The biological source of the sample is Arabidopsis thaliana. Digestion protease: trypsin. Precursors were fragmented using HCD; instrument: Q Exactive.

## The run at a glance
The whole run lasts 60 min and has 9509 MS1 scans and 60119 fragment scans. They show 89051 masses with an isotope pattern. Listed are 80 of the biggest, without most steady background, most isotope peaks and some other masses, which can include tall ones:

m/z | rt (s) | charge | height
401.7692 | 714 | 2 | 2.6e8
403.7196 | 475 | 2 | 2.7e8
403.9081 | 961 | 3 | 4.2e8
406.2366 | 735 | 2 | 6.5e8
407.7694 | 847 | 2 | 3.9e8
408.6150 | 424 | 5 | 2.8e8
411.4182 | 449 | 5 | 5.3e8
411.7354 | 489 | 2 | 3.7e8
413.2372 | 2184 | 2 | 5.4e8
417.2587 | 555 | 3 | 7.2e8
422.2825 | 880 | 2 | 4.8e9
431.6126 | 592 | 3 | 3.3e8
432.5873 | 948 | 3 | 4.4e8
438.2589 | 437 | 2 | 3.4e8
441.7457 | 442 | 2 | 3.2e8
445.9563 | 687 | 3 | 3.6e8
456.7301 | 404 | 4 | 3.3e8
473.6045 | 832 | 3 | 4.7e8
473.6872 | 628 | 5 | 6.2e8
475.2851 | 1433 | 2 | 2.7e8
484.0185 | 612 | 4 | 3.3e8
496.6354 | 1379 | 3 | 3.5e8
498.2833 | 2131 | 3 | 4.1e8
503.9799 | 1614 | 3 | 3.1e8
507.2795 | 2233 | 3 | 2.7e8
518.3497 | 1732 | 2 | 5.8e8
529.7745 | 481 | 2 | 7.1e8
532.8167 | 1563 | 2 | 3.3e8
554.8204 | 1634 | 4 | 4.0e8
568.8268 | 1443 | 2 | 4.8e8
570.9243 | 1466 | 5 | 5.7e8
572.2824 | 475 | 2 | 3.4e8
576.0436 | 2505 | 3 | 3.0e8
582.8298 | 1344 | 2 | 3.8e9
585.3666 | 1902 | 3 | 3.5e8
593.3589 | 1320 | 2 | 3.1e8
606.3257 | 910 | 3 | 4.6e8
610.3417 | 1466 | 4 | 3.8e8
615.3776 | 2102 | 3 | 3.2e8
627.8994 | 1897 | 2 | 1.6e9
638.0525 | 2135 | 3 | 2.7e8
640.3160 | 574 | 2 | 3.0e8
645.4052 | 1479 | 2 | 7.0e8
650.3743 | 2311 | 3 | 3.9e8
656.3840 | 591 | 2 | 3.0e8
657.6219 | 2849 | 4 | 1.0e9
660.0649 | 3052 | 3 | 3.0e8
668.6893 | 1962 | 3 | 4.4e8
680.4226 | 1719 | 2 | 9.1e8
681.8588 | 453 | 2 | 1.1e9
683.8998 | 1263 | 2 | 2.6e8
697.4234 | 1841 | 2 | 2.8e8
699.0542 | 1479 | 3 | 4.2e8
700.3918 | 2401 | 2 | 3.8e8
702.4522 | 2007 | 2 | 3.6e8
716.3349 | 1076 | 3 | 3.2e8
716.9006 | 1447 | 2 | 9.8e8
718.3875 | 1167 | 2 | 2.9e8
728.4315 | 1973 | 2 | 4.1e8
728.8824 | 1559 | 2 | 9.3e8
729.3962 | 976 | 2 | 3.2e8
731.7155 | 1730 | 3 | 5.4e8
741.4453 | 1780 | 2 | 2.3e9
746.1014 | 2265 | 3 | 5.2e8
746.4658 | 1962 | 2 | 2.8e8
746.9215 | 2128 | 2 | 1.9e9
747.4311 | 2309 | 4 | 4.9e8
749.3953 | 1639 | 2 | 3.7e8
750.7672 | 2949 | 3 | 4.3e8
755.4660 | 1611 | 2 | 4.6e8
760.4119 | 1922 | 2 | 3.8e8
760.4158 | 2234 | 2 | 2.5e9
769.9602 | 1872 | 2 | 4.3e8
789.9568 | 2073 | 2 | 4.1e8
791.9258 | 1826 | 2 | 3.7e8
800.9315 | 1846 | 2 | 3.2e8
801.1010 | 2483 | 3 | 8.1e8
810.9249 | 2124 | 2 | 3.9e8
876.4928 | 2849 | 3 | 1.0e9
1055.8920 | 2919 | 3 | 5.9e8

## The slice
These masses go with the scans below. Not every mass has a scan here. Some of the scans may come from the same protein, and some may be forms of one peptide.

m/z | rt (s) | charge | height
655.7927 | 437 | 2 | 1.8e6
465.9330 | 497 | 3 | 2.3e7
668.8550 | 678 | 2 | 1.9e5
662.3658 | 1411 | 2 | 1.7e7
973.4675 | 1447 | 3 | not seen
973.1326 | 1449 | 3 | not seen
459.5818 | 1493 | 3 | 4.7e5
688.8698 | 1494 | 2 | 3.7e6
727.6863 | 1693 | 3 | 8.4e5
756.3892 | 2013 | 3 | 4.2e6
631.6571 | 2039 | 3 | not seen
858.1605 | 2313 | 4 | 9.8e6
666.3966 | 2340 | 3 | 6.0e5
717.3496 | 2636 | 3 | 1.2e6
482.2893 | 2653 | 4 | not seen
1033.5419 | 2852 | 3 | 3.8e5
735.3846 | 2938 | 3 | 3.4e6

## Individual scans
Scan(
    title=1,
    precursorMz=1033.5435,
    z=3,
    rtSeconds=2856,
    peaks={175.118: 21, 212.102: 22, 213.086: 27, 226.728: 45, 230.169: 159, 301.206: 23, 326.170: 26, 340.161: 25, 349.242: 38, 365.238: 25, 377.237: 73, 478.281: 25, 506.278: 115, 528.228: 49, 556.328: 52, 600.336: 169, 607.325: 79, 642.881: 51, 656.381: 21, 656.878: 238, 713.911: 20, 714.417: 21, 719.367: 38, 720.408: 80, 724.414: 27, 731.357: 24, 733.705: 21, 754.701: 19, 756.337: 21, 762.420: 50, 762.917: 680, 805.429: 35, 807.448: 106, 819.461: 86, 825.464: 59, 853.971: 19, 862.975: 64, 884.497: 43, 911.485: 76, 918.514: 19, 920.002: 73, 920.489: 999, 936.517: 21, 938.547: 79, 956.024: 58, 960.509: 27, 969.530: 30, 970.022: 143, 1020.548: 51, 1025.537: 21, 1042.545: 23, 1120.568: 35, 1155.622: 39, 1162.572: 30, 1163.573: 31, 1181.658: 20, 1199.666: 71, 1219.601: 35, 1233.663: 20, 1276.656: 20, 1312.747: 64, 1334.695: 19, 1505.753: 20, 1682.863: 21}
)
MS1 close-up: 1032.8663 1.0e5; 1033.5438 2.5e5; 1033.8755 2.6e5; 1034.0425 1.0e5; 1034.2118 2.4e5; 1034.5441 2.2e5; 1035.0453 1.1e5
Peptide matches:
1. (tmt)-APASPATLPNQGFITQLSDQISTLNER	fairly high
From: Inorganic pyrophosphatase TTM1 (TTM1, Q9C9B9)
Ions assigned:
175.118 y1
230.169 tag ion
301.206 b1
556.328 b4
719.367 y6
724.414 b6
807.448 b7-H2O
825.464 b7
938.547 b8
960.509 y8
1162.572 y10
1163.573 y10 iso1

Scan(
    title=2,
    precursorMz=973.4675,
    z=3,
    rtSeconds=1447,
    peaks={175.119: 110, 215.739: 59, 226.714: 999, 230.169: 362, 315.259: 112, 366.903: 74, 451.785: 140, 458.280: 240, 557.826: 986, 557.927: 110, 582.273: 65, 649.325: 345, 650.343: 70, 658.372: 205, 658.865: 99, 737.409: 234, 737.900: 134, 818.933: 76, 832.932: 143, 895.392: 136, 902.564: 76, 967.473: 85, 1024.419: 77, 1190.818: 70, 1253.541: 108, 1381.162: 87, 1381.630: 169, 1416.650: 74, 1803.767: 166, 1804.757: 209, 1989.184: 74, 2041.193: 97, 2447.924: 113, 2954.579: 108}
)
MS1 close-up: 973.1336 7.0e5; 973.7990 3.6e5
Peptide matches:
1. (tmt)-IDSK(tmt)PN(deam)SNWYTQEMDSTSQAR as its M+1 isotope	fairly high
From: Xyloglucan endotransglucosylase/hydrolase protein 24 (XTH24, P24806)
Ions assigned:
175.119 y1
230.169 tag ion
315.259 a1
451.785 b4++
458.280 b2
557.826 b6++
649.325 y6
658.372 b8++
658.865 b8++ iso1
832.932 b10++
895.392 y8
902.564 b4
967.473 precursor-NH3+++
1024.419 y9
1253.541 y11
1803.767 y15
1804.757 y15 iso1

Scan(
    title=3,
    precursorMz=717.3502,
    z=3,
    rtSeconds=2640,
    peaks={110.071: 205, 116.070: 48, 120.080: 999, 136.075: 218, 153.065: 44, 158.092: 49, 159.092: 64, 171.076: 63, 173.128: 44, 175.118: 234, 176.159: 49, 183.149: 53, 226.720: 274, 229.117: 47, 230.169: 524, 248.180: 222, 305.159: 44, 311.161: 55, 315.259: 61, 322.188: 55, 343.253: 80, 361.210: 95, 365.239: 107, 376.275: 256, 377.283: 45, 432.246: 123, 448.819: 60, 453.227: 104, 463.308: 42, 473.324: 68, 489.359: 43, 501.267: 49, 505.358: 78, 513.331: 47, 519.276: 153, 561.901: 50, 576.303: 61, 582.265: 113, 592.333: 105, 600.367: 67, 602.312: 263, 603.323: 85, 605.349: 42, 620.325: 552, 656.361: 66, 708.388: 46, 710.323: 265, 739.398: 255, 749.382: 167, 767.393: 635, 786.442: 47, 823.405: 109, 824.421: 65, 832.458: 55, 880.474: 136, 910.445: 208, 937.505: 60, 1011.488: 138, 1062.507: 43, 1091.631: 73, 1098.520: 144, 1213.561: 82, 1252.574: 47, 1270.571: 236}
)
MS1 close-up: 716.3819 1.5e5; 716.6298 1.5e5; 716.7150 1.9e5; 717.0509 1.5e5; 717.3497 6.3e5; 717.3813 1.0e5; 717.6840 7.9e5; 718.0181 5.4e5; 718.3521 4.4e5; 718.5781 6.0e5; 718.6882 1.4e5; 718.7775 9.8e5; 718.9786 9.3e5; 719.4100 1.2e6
Peptide matches:
1. (tmt)-MASTFIGN(deam)STSIQEMFR	high
From: Tubulin beta-4 chain (TUBB4, P24636) (or a close relative)
Ions assigned:
120.080 Imm-F
158.092 y1-NH3
175.118 y1
230.169 tag ion
305.159 y2-NH3
322.188 y2
361.210 b1
432.246 b2
453.227 y3
501.267 b3-H2O
519.276 b3
582.265 y4
592.333 a4
602.312 b4-H2O
603.323 b4-H2O iso1
620.325 b4
710.323 y5
739.398 a5
749.382 b5-H2O
767.393 b5
823.405 y6
824.421 y6 iso1
880.474 b6
910.445 y7
937.505 b7
1011.488 y8
1098.520 y9
1213.561 y10
1252.574 y11-H2O
1270.571 y11

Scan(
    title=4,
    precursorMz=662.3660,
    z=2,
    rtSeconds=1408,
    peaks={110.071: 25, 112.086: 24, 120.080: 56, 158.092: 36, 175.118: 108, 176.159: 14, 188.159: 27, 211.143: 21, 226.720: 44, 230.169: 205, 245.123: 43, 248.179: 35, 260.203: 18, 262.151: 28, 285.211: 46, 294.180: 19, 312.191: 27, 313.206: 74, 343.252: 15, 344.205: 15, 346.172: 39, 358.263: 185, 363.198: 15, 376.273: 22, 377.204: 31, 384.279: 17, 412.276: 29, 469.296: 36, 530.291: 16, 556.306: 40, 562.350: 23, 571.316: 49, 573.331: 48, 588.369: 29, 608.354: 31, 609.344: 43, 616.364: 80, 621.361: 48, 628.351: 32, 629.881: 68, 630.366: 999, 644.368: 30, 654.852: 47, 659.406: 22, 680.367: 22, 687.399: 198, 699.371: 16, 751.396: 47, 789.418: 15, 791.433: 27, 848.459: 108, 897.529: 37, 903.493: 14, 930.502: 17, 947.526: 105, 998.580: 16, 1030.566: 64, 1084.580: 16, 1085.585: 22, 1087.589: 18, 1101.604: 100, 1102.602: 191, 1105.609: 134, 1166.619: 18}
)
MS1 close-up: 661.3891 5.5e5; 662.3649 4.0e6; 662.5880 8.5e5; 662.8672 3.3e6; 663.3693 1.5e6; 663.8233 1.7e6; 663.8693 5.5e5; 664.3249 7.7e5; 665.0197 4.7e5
Peptide matches:
1. (tmt)-M(ox)VGFAPLTSR	high
From: Tubulin beta-4 chain (TUBB4, P24636) (or a close relative)
Ions assigned:
112.086 Imm-R-NH3
120.080 Imm-F
158.092 y1-NH3
175.118 y1
230.169 tag ion
245.123 y2-NH3
262.151 y2
346.172 y3-NH3
363.198 y3
377.204 b1
412.276 b2-CH4SO
469.296 b3-CH4SO
556.306 y5-NH3
573.331 y5
616.364 b4-CH4SO
630.366 precursor-CH4SO++
644.368 y6
680.367 b4
687.399 b5-CH4SO
751.396 b5
791.433 y7
848.459 b6
897.529 b7-CH4SO
930.502 y9-NH3
947.526 y9
998.580 b8-CH4SO

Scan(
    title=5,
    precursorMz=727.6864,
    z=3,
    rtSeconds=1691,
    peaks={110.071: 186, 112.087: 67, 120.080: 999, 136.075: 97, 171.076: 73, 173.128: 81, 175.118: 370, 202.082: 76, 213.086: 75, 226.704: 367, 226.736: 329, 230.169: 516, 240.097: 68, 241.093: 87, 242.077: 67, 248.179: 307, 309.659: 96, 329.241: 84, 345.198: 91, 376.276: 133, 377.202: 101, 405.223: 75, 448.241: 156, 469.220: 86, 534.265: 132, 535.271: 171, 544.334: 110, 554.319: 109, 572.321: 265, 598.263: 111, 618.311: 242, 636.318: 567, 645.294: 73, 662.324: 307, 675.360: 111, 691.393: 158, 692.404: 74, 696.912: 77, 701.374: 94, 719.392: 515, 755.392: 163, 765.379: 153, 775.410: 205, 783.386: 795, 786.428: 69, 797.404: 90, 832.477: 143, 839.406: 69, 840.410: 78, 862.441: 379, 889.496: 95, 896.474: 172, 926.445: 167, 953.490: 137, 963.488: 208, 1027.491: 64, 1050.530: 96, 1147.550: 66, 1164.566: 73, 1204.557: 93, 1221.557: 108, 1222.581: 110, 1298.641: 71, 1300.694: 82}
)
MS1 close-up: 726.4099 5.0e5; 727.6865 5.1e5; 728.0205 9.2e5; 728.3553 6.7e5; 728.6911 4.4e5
Peptide matches:
1. (tmt)-M(ox)ASTFIGNSTSIQEM(ox)FR	high
From: Tubulin beta-4 chain (TUBB4, P24636) (or a close relative)
Ions assigned:
112.087 Imm-R-NH3
120.080 Imm-F
175.118 y1
230.169 tag ion
377.202 b1
405.223 y3-CH4SO
448.241 b2
469.220 y3
534.265 y4-CH4SO
535.271 b3
572.321 b4-CH4SO
598.263 y4
618.311 b4-H2O
636.318 b4
662.324 y5-CH4SO
719.392 b5-CH4SO
755.392 a5
765.379 b5-H2O
775.410 y6-CH4SO
783.386 b5
832.477 b6-CH4SO
839.406 y6
862.441 y7-CH4SO
889.496 b7-CH4SO
896.474 b6
953.490 b7
963.488 y8-CH4SO
1027.491 y8
1050.530 y9-CH4SO
1164.566 y10-CH4SO

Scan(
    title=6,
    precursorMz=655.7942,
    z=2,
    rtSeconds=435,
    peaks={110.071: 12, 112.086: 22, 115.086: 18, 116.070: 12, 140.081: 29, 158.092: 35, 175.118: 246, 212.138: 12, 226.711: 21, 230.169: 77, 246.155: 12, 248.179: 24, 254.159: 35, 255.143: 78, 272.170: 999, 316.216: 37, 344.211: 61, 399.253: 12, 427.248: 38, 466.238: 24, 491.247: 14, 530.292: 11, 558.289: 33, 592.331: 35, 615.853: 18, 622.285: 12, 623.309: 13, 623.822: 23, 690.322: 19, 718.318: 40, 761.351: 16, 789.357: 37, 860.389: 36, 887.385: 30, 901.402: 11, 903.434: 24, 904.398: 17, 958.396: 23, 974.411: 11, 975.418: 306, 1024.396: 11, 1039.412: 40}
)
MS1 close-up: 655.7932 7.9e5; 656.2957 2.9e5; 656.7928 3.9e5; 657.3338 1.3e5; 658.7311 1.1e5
Peptide matches:
1. (tmt)-NM(ox)MC(cam)AADPR	fairly high
2. (tmt)-NMM(ox)C(cam)AADPR	very low
The site of the modification is ambiguous.
From: Tubulin beta-4 chain (TUBB4, P24636) (or a close relative)
Ions assigned for the first candidate:
112.086 Imm-R-NH3
158.092 y1-NH3
175.118 y1
230.169 tag ion
254.159 y2-H2O
255.143 y2-NH3
272.170 y2
316.216 a1
344.211 b1
427.248 b2-CH4SO
491.247 b2
558.289 b3-CH4SO
622.285 b3
718.318 b4-CH4SO
789.357 b5-CH4SO
860.389 b6-CH4SO
975.418 b7-CH4SO
1039.412 b7

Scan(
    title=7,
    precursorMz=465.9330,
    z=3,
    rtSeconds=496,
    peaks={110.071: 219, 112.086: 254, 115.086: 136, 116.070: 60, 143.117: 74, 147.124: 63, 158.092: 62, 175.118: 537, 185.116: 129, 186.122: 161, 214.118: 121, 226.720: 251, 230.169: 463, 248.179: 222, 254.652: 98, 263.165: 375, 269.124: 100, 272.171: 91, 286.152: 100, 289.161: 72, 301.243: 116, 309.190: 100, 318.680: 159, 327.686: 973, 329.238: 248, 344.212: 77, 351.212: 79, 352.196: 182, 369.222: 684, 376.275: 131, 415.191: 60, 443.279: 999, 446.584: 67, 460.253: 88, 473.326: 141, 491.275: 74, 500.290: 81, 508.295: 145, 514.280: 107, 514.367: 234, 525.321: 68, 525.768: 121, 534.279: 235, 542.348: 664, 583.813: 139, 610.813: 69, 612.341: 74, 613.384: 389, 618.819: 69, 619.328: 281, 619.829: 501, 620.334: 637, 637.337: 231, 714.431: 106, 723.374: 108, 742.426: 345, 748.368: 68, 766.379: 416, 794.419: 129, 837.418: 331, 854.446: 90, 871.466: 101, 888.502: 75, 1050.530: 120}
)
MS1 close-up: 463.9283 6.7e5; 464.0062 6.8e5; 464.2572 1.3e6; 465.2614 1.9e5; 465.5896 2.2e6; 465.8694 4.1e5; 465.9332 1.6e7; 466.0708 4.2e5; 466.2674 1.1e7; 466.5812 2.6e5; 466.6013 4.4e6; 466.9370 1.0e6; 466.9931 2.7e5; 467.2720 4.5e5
Peptide matches:
1. (tmt)-VNVAEERPPR	high
From: 31 kDa ribonucleoprotein, chloroplastic (CP31A, Q04836)
Ions assigned:
112.086 Imm-R-NH3
158.092 y1-NH3
175.118 y1
185.116 y3++
186.122 NV-CO internal
214.118 NV internal
230.169 tag ion
254.652 y4-NH3++
263.165 y4++
272.171 y2
286.152 ER internal
301.243 a1
318.680 y5-H2O++
327.686 y5++
329.238 b1
351.212 y3-H2O
352.196 y3-NH3
369.222 y3
415.191 EER internal
443.279 b2
460.253 precursor-NH3+++
508.295 y4-NH3
514.280 b7++
525.321 y4
525.768 y9-NH3++
534.279 y9++
542.348 b3
613.384 b4
637.337 y5-NH3
714.431 a5
742.426 b5
766.379 y6-NH3
837.418 y7-NH3
854.446 y7
871.466 b6
1050.530 y9-NH3

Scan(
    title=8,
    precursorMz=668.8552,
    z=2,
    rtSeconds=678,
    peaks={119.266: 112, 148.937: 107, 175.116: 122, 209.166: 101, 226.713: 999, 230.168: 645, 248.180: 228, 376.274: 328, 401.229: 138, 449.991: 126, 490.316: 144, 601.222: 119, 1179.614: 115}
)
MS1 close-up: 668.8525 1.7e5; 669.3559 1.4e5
Peptide matches: no reliable match

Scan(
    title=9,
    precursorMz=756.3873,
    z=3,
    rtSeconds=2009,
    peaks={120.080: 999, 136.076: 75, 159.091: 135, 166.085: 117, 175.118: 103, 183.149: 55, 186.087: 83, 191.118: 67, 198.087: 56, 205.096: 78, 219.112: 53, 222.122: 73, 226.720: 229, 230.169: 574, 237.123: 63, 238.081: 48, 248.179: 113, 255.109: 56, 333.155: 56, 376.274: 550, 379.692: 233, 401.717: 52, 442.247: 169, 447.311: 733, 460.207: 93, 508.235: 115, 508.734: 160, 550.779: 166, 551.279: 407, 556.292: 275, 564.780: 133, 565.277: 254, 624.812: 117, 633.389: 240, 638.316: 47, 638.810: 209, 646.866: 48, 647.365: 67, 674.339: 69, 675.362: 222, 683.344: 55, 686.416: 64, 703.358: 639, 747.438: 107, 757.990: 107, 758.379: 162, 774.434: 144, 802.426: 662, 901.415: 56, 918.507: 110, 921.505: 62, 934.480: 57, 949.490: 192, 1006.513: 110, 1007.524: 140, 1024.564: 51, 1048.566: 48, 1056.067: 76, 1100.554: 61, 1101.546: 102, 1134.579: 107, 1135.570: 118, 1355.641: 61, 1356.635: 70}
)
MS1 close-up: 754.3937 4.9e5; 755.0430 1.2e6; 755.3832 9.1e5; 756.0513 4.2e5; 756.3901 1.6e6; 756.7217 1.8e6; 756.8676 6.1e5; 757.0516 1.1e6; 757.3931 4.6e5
Peptide matches:
1. (tmt)-PDNFVFGQSGAGNNWAK(tmt)	high
From: Tubulin beta-4 chain (TUBB4, P24636) (or a close relative)
Ions assigned:
120.080 Imm-F
159.091 Imm-W
186.087 GQ internal
205.096 FG internal
230.169 tag ion
333.155 FGQ internal
376.274 y1
442.247 b2
447.311 y2
556.292 b3
633.389 y3
675.362 a4
703.358 b4
747.438 y4
774.434 a5
802.426 b5
921.505 a6
949.490 b6
1006.513 b7
1007.524 b7 iso1
1134.579 b8
1135.570 b8 iso1

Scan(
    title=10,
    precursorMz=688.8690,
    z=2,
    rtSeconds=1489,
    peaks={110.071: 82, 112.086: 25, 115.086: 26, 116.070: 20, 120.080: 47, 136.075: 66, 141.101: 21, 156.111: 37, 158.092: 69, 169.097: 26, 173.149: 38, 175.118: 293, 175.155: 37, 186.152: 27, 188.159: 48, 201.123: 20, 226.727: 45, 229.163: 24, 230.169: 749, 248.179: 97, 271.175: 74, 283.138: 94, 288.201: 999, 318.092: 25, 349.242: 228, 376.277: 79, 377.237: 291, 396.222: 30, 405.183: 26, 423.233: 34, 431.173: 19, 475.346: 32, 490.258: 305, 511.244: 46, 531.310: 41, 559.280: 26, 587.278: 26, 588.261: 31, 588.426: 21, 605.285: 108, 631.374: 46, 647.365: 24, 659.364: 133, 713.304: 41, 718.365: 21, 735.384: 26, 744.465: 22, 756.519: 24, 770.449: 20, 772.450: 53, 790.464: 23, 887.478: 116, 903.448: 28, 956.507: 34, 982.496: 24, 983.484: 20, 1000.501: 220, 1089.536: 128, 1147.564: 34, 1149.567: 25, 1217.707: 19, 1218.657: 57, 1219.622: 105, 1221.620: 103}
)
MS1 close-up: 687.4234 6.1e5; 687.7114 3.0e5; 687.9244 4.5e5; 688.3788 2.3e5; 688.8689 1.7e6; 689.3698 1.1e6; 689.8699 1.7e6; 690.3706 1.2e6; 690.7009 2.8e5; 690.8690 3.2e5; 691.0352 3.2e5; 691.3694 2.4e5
Peptide matches:
1. (tmt)-FPGQLN(deam)SDLR	high
From: Tubulin beta-4 chain (TUBB4, P24636) (or a close relative)
Ions assigned:
112.086 Imm-R-NH3
120.080 Imm-F
158.092 y1-NH3
175.118 y1
230.169 tag ion
271.175 y2-NH3
283.138 PGQ internal
288.201 y2
318.092 N(deam)SD internal
349.242 a1
377.237 b1
396.222 PGQL internal
431.173 LN(deam)SD internal
490.258 y4
511.244 PGQLN(deam) internal
531.310 b3
587.278 y5-H2O
588.261 y5-NH3
605.285 y5
631.374 a4
659.364 b4
718.365 y6
744.465 a5
772.450 b5
887.478 b6
903.448 y8
956.507 b7-H2O
982.496 y9-H2O
983.484 y9-H2O iso1
1000.501 y9
1089.536 b8

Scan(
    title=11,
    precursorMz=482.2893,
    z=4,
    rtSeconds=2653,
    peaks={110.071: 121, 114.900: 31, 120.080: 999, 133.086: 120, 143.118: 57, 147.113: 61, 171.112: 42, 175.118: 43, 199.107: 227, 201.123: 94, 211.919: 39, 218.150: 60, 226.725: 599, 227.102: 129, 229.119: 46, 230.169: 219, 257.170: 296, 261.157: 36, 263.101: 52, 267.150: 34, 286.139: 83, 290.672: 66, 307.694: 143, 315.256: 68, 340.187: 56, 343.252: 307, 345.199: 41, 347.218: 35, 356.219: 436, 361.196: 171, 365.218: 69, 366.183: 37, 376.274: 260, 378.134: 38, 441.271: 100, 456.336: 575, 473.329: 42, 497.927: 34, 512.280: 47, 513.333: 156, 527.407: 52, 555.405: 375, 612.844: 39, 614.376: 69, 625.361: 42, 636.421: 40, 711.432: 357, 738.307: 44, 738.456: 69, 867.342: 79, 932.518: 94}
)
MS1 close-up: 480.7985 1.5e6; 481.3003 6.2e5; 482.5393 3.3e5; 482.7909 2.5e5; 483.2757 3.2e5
Peptide matches:
1. (tmt)-LLVFDDLGLPTHK(tmt)	high
From: Large ribosomal subunit protein uL4m (At2g20060, A0A654EZG3)
Ions assigned:
110.071 Imm-H
120.080 Imm-F
143.118 LG-CO internal
171.112 LG internal
199.107 PT internal
201.123 DL-CO internal
229.119 DL internal
230.169 tag ion
257.170 y2++
263.101 FD internal
286.139 DLG internal
307.694 y3++
315.256 a1
343.252 b1
347.218 y4-H2O++
356.219 y4++
376.274 y1
378.134 FDD internal
441.271 y6++
456.336 b2
513.333 y2
527.407 a3
555.405 b3
612.844 y9++
614.376 y3
711.432 y4
932.518 b6

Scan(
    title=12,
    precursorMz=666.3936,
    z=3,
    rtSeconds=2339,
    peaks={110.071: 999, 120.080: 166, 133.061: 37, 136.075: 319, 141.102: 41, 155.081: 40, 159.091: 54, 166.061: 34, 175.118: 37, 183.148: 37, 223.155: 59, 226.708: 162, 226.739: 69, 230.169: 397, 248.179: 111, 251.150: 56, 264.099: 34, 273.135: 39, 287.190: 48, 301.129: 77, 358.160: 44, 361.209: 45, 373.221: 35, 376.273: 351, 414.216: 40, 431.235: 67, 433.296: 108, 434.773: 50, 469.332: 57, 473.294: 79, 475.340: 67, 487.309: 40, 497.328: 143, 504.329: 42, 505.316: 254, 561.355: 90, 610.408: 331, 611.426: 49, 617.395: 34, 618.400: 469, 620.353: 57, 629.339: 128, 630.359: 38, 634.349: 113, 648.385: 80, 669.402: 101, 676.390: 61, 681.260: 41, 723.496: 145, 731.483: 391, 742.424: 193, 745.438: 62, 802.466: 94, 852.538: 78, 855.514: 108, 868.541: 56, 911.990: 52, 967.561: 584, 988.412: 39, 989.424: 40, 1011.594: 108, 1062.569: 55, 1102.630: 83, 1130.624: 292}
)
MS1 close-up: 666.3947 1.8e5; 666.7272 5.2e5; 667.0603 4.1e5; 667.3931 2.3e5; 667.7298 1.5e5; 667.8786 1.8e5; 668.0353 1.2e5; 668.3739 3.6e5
Peptide matches:
1. (tmt)-NDGLILVGLAGPSGAGK(tmt)	high
From: Inorganic pyrophosphatase TTM1 (TTM1, Q9C9B9)
Ions assigned:
230.169 tag ion
373.221 y6++
376.273 y1
431.235 a2
433.296 y2
487.309 y3-NH3
504.329 y3
561.355 y4
629.339 b4
648.385 y5
742.424 b5
745.438 y6
802.466 y7
855.514 b6
1011.594 b8

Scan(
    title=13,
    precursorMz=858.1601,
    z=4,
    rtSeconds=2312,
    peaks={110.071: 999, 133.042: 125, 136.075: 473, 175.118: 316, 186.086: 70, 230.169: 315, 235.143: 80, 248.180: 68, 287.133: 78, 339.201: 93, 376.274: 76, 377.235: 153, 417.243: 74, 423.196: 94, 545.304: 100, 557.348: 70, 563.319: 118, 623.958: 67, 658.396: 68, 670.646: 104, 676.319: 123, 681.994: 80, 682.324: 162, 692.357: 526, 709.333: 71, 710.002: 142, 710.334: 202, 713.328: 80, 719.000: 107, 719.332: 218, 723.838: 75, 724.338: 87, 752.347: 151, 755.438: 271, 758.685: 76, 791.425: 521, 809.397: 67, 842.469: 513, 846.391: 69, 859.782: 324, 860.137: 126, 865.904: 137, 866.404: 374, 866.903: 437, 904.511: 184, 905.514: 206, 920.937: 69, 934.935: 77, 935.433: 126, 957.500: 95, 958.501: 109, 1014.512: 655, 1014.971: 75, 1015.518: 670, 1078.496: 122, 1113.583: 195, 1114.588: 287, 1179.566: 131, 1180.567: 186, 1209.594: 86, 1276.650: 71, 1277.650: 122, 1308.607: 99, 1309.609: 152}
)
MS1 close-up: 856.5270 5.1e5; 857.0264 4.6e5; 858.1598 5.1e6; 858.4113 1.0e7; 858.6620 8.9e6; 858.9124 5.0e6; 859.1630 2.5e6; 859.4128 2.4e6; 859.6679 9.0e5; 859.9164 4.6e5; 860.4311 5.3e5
Peptide matches:
1. (tmt)-FWEVIC(cam)DEHGIDHTGQYVGDSPLQLER	high
From: Tubulin beta-4 chain (TUBB4, P24636)
Ions assigned:
110.071 Imm-H
133.042 Imm-C(cam)
136.075 Imm-Y
175.118 y1
186.086 GQ internal
230.169 tag ion
287.133 y2-NH3
339.201 PLQ internal
377.235 b1
417.243 y3
423.196 HGID internal
545.304 y4
563.319 b2
692.357 b3
755.438 y6
791.425 b4
842.469 y7
865.904 b12++
904.511 b5
905.514 b5 iso1
957.500 y8
958.501 y8 iso1
1014.512 y9
1015.518 y9 iso1
1113.583 y10
1179.566 b7
1180.567 b7 iso1
1276.650 y11
1308.607 b8
1309.609 b8 iso1

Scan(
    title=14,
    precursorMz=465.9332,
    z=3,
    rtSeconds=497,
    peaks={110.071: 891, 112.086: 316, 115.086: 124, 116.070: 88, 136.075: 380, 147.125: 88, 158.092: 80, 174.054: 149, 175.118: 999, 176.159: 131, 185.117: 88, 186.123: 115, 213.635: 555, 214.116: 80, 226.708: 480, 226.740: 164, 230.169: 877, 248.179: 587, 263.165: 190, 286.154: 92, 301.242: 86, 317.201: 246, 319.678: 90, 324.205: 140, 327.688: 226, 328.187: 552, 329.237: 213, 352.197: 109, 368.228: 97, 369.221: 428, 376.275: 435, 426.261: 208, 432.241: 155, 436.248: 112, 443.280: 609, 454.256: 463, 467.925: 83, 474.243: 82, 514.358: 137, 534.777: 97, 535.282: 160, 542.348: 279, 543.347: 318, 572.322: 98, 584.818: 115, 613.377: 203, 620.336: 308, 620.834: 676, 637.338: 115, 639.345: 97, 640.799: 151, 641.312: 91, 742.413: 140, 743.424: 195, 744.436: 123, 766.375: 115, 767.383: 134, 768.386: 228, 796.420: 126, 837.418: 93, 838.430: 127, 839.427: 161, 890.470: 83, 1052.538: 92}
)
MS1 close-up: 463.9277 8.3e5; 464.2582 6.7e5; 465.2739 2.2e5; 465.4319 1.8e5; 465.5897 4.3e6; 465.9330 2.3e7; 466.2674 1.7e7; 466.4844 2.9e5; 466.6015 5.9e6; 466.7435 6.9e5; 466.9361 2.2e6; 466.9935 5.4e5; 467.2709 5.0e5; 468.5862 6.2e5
Same precursor as scan 7 and at about the same time. Shared peaks include scan 7's b3, b4, b5, y1, y3, y3++, y4++ and y5++.
Peptide matches:
1. (tmt)-VNVAEERPPR	high
From: 31 kDa ribonucleoprotein, chloroplastic (CP31A, Q04836)
Ions assigned:
112.086 Imm-R-NH3
158.092 y1-NH3
175.118 y1
185.117 y3++
230.169 tag ion
263.165 y4++
301.242 a1
327.688 y5++
329.237 b1
352.197 y3-NH3
369.221 y3
426.261 b2-NH3
443.280 b2
514.358 a3
542.348 b3
613.377 b4
637.338 y5-NH3
742.413 b5
766.375 y6-NH3
837.418 y7-NH3

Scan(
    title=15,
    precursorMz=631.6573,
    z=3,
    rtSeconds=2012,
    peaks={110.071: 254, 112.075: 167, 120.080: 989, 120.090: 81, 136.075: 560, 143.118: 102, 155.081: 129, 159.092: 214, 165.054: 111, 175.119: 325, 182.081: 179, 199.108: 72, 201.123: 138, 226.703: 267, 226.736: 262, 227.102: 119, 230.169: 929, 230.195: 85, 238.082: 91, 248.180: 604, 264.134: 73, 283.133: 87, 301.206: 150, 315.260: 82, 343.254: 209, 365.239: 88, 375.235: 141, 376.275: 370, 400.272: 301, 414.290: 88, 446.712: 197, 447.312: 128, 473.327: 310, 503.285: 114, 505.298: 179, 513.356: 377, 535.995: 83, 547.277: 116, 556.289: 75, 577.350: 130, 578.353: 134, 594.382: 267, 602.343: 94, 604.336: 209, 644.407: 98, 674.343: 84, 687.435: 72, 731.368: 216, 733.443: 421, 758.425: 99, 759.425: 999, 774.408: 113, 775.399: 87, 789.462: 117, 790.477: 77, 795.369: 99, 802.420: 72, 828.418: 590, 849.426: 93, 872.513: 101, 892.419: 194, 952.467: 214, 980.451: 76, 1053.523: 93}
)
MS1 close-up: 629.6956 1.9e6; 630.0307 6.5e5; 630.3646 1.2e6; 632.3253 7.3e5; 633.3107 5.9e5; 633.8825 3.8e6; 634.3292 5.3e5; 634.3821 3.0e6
Peptide matches:
1. (tmt)-AVLMDLEPGTM(ox)DSLR	low
2. (tmt)-AVLMDLEPGTM(ox)DSIR	low
The sequence fits with Ile and with Leu.
From: Tubulin beta-4 chain (TUBB4, P24636) (or a close relative)
Ions assigned for the first candidate:
175.119 y1
230.169 tag ion
301.206 b1
375.235 y3
400.272 b2
446.712 y8++
513.356 b3
644.407 b4
674.343 y6-CH4SO
731.368 y7-CH4SO
759.425 b5
795.369 y7
828.418 y8-CH4SO
872.513 b6
892.419 y8

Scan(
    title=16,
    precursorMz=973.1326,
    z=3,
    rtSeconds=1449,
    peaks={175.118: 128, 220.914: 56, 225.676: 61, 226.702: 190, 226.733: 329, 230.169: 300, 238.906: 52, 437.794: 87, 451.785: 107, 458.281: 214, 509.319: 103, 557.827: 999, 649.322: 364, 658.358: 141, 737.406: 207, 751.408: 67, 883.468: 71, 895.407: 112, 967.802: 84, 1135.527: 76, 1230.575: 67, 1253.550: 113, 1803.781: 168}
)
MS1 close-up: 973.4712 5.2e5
Peptide matches:
1. (tmt)-IDSK(tmt)PN(deam)SNWYTQEMDSTSQAR	fairly high
From: Xyloglucan endotransglucosylase/hydrolase protein 24 (XTH24, P24806)
Ions assigned:
175.118 y1
230.169 tag ion
451.785 b4++
458.281 b2
557.827 b6++
649.322 y6
658.358 b8++
751.408 b9++
883.468 b11++
895.407 y8
1230.575 y19++
1253.550 y11
1803.781 y15

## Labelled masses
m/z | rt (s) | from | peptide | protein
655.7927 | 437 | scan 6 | (tmt)-NM(ox)MC(cam)AADPR (site uncertain) | TUBB4 (or a close relative)
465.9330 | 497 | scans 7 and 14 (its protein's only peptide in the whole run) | (tmt)-VNVAEERPPR | CP31A (rests on one peptide)
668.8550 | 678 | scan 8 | no label | -
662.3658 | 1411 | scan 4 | (tmt)-M(ox)VGFAPLTSR | TUBB4 (or a close relative)
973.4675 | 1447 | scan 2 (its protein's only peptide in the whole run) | (tmt)-IDSK(tmt)PN(deam)SNWYTQEMDSTSQAR as its M+1 isotope | XTH24 (rests on one peptide)
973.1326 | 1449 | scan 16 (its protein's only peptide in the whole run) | (tmt)-IDSK(tmt)PN(deam)SNWYTQEMDSTSQAR | XTH24 (rests on one peptide)
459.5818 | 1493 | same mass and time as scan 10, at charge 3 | (tmt)-FPGQLN(deam)SDLR | TUBB4 (or a close relative)
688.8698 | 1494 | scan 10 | (tmt)-FPGQLN(deam)SDLR | TUBB4 (or a close relative)
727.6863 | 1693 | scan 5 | (tmt)-M(ox)ASTFIGNSTSIQEM(ox)FR | TUBB4 (or a close relative)
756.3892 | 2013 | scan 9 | (tmt)-PDNFVFGQSGAGNNWAK(tmt) | TUBB4 (or a close relative)
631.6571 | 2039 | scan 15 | (tmt)-AVLMDLEPGTM(ox)DSLR (I or L uncertain) | TUBB4 (or a close relative)
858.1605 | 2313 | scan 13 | (tmt)-FWEVIC(cam)DEHGIDHTGQYVGDSPLQLER | TUBB4
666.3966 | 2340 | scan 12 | (tmt)-NDGLILVGLAGPSGAGK(tmt) | TTM1
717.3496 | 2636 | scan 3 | (tmt)-MASTFIGN(deam)STSIQEMFR | TUBB4 (or a close relative)
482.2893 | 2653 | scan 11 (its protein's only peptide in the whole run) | (tmt)-LLVFDDLGLPTHK(tmt) | Large ribosomal subunit protein uL4m (A0A654EZG3) (rests on one peptide)
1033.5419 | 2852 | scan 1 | (tmt)-APASPATLPNQGFITQLSDQISTLNER | TTM1
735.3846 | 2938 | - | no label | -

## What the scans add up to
- Scans 1 and 12: 2 peptides of Inorganic pyrophosphatase TTM1 (TTM1, Q9C9B9). These scans cover residues 62-78 and 487-513 of its 643 residues.
- Scans 3, 4, 5, 6, 9, 10, 13 and 15: 7 peptides of Tubulin beta-4 chain (TUBB4, P24636). These scans cover residues 20-46, 63-77, 87-103, 242-251, 267-276, 298-306 and 363-379 of its 444 residues. 6 of the peptides could also come from a close relative.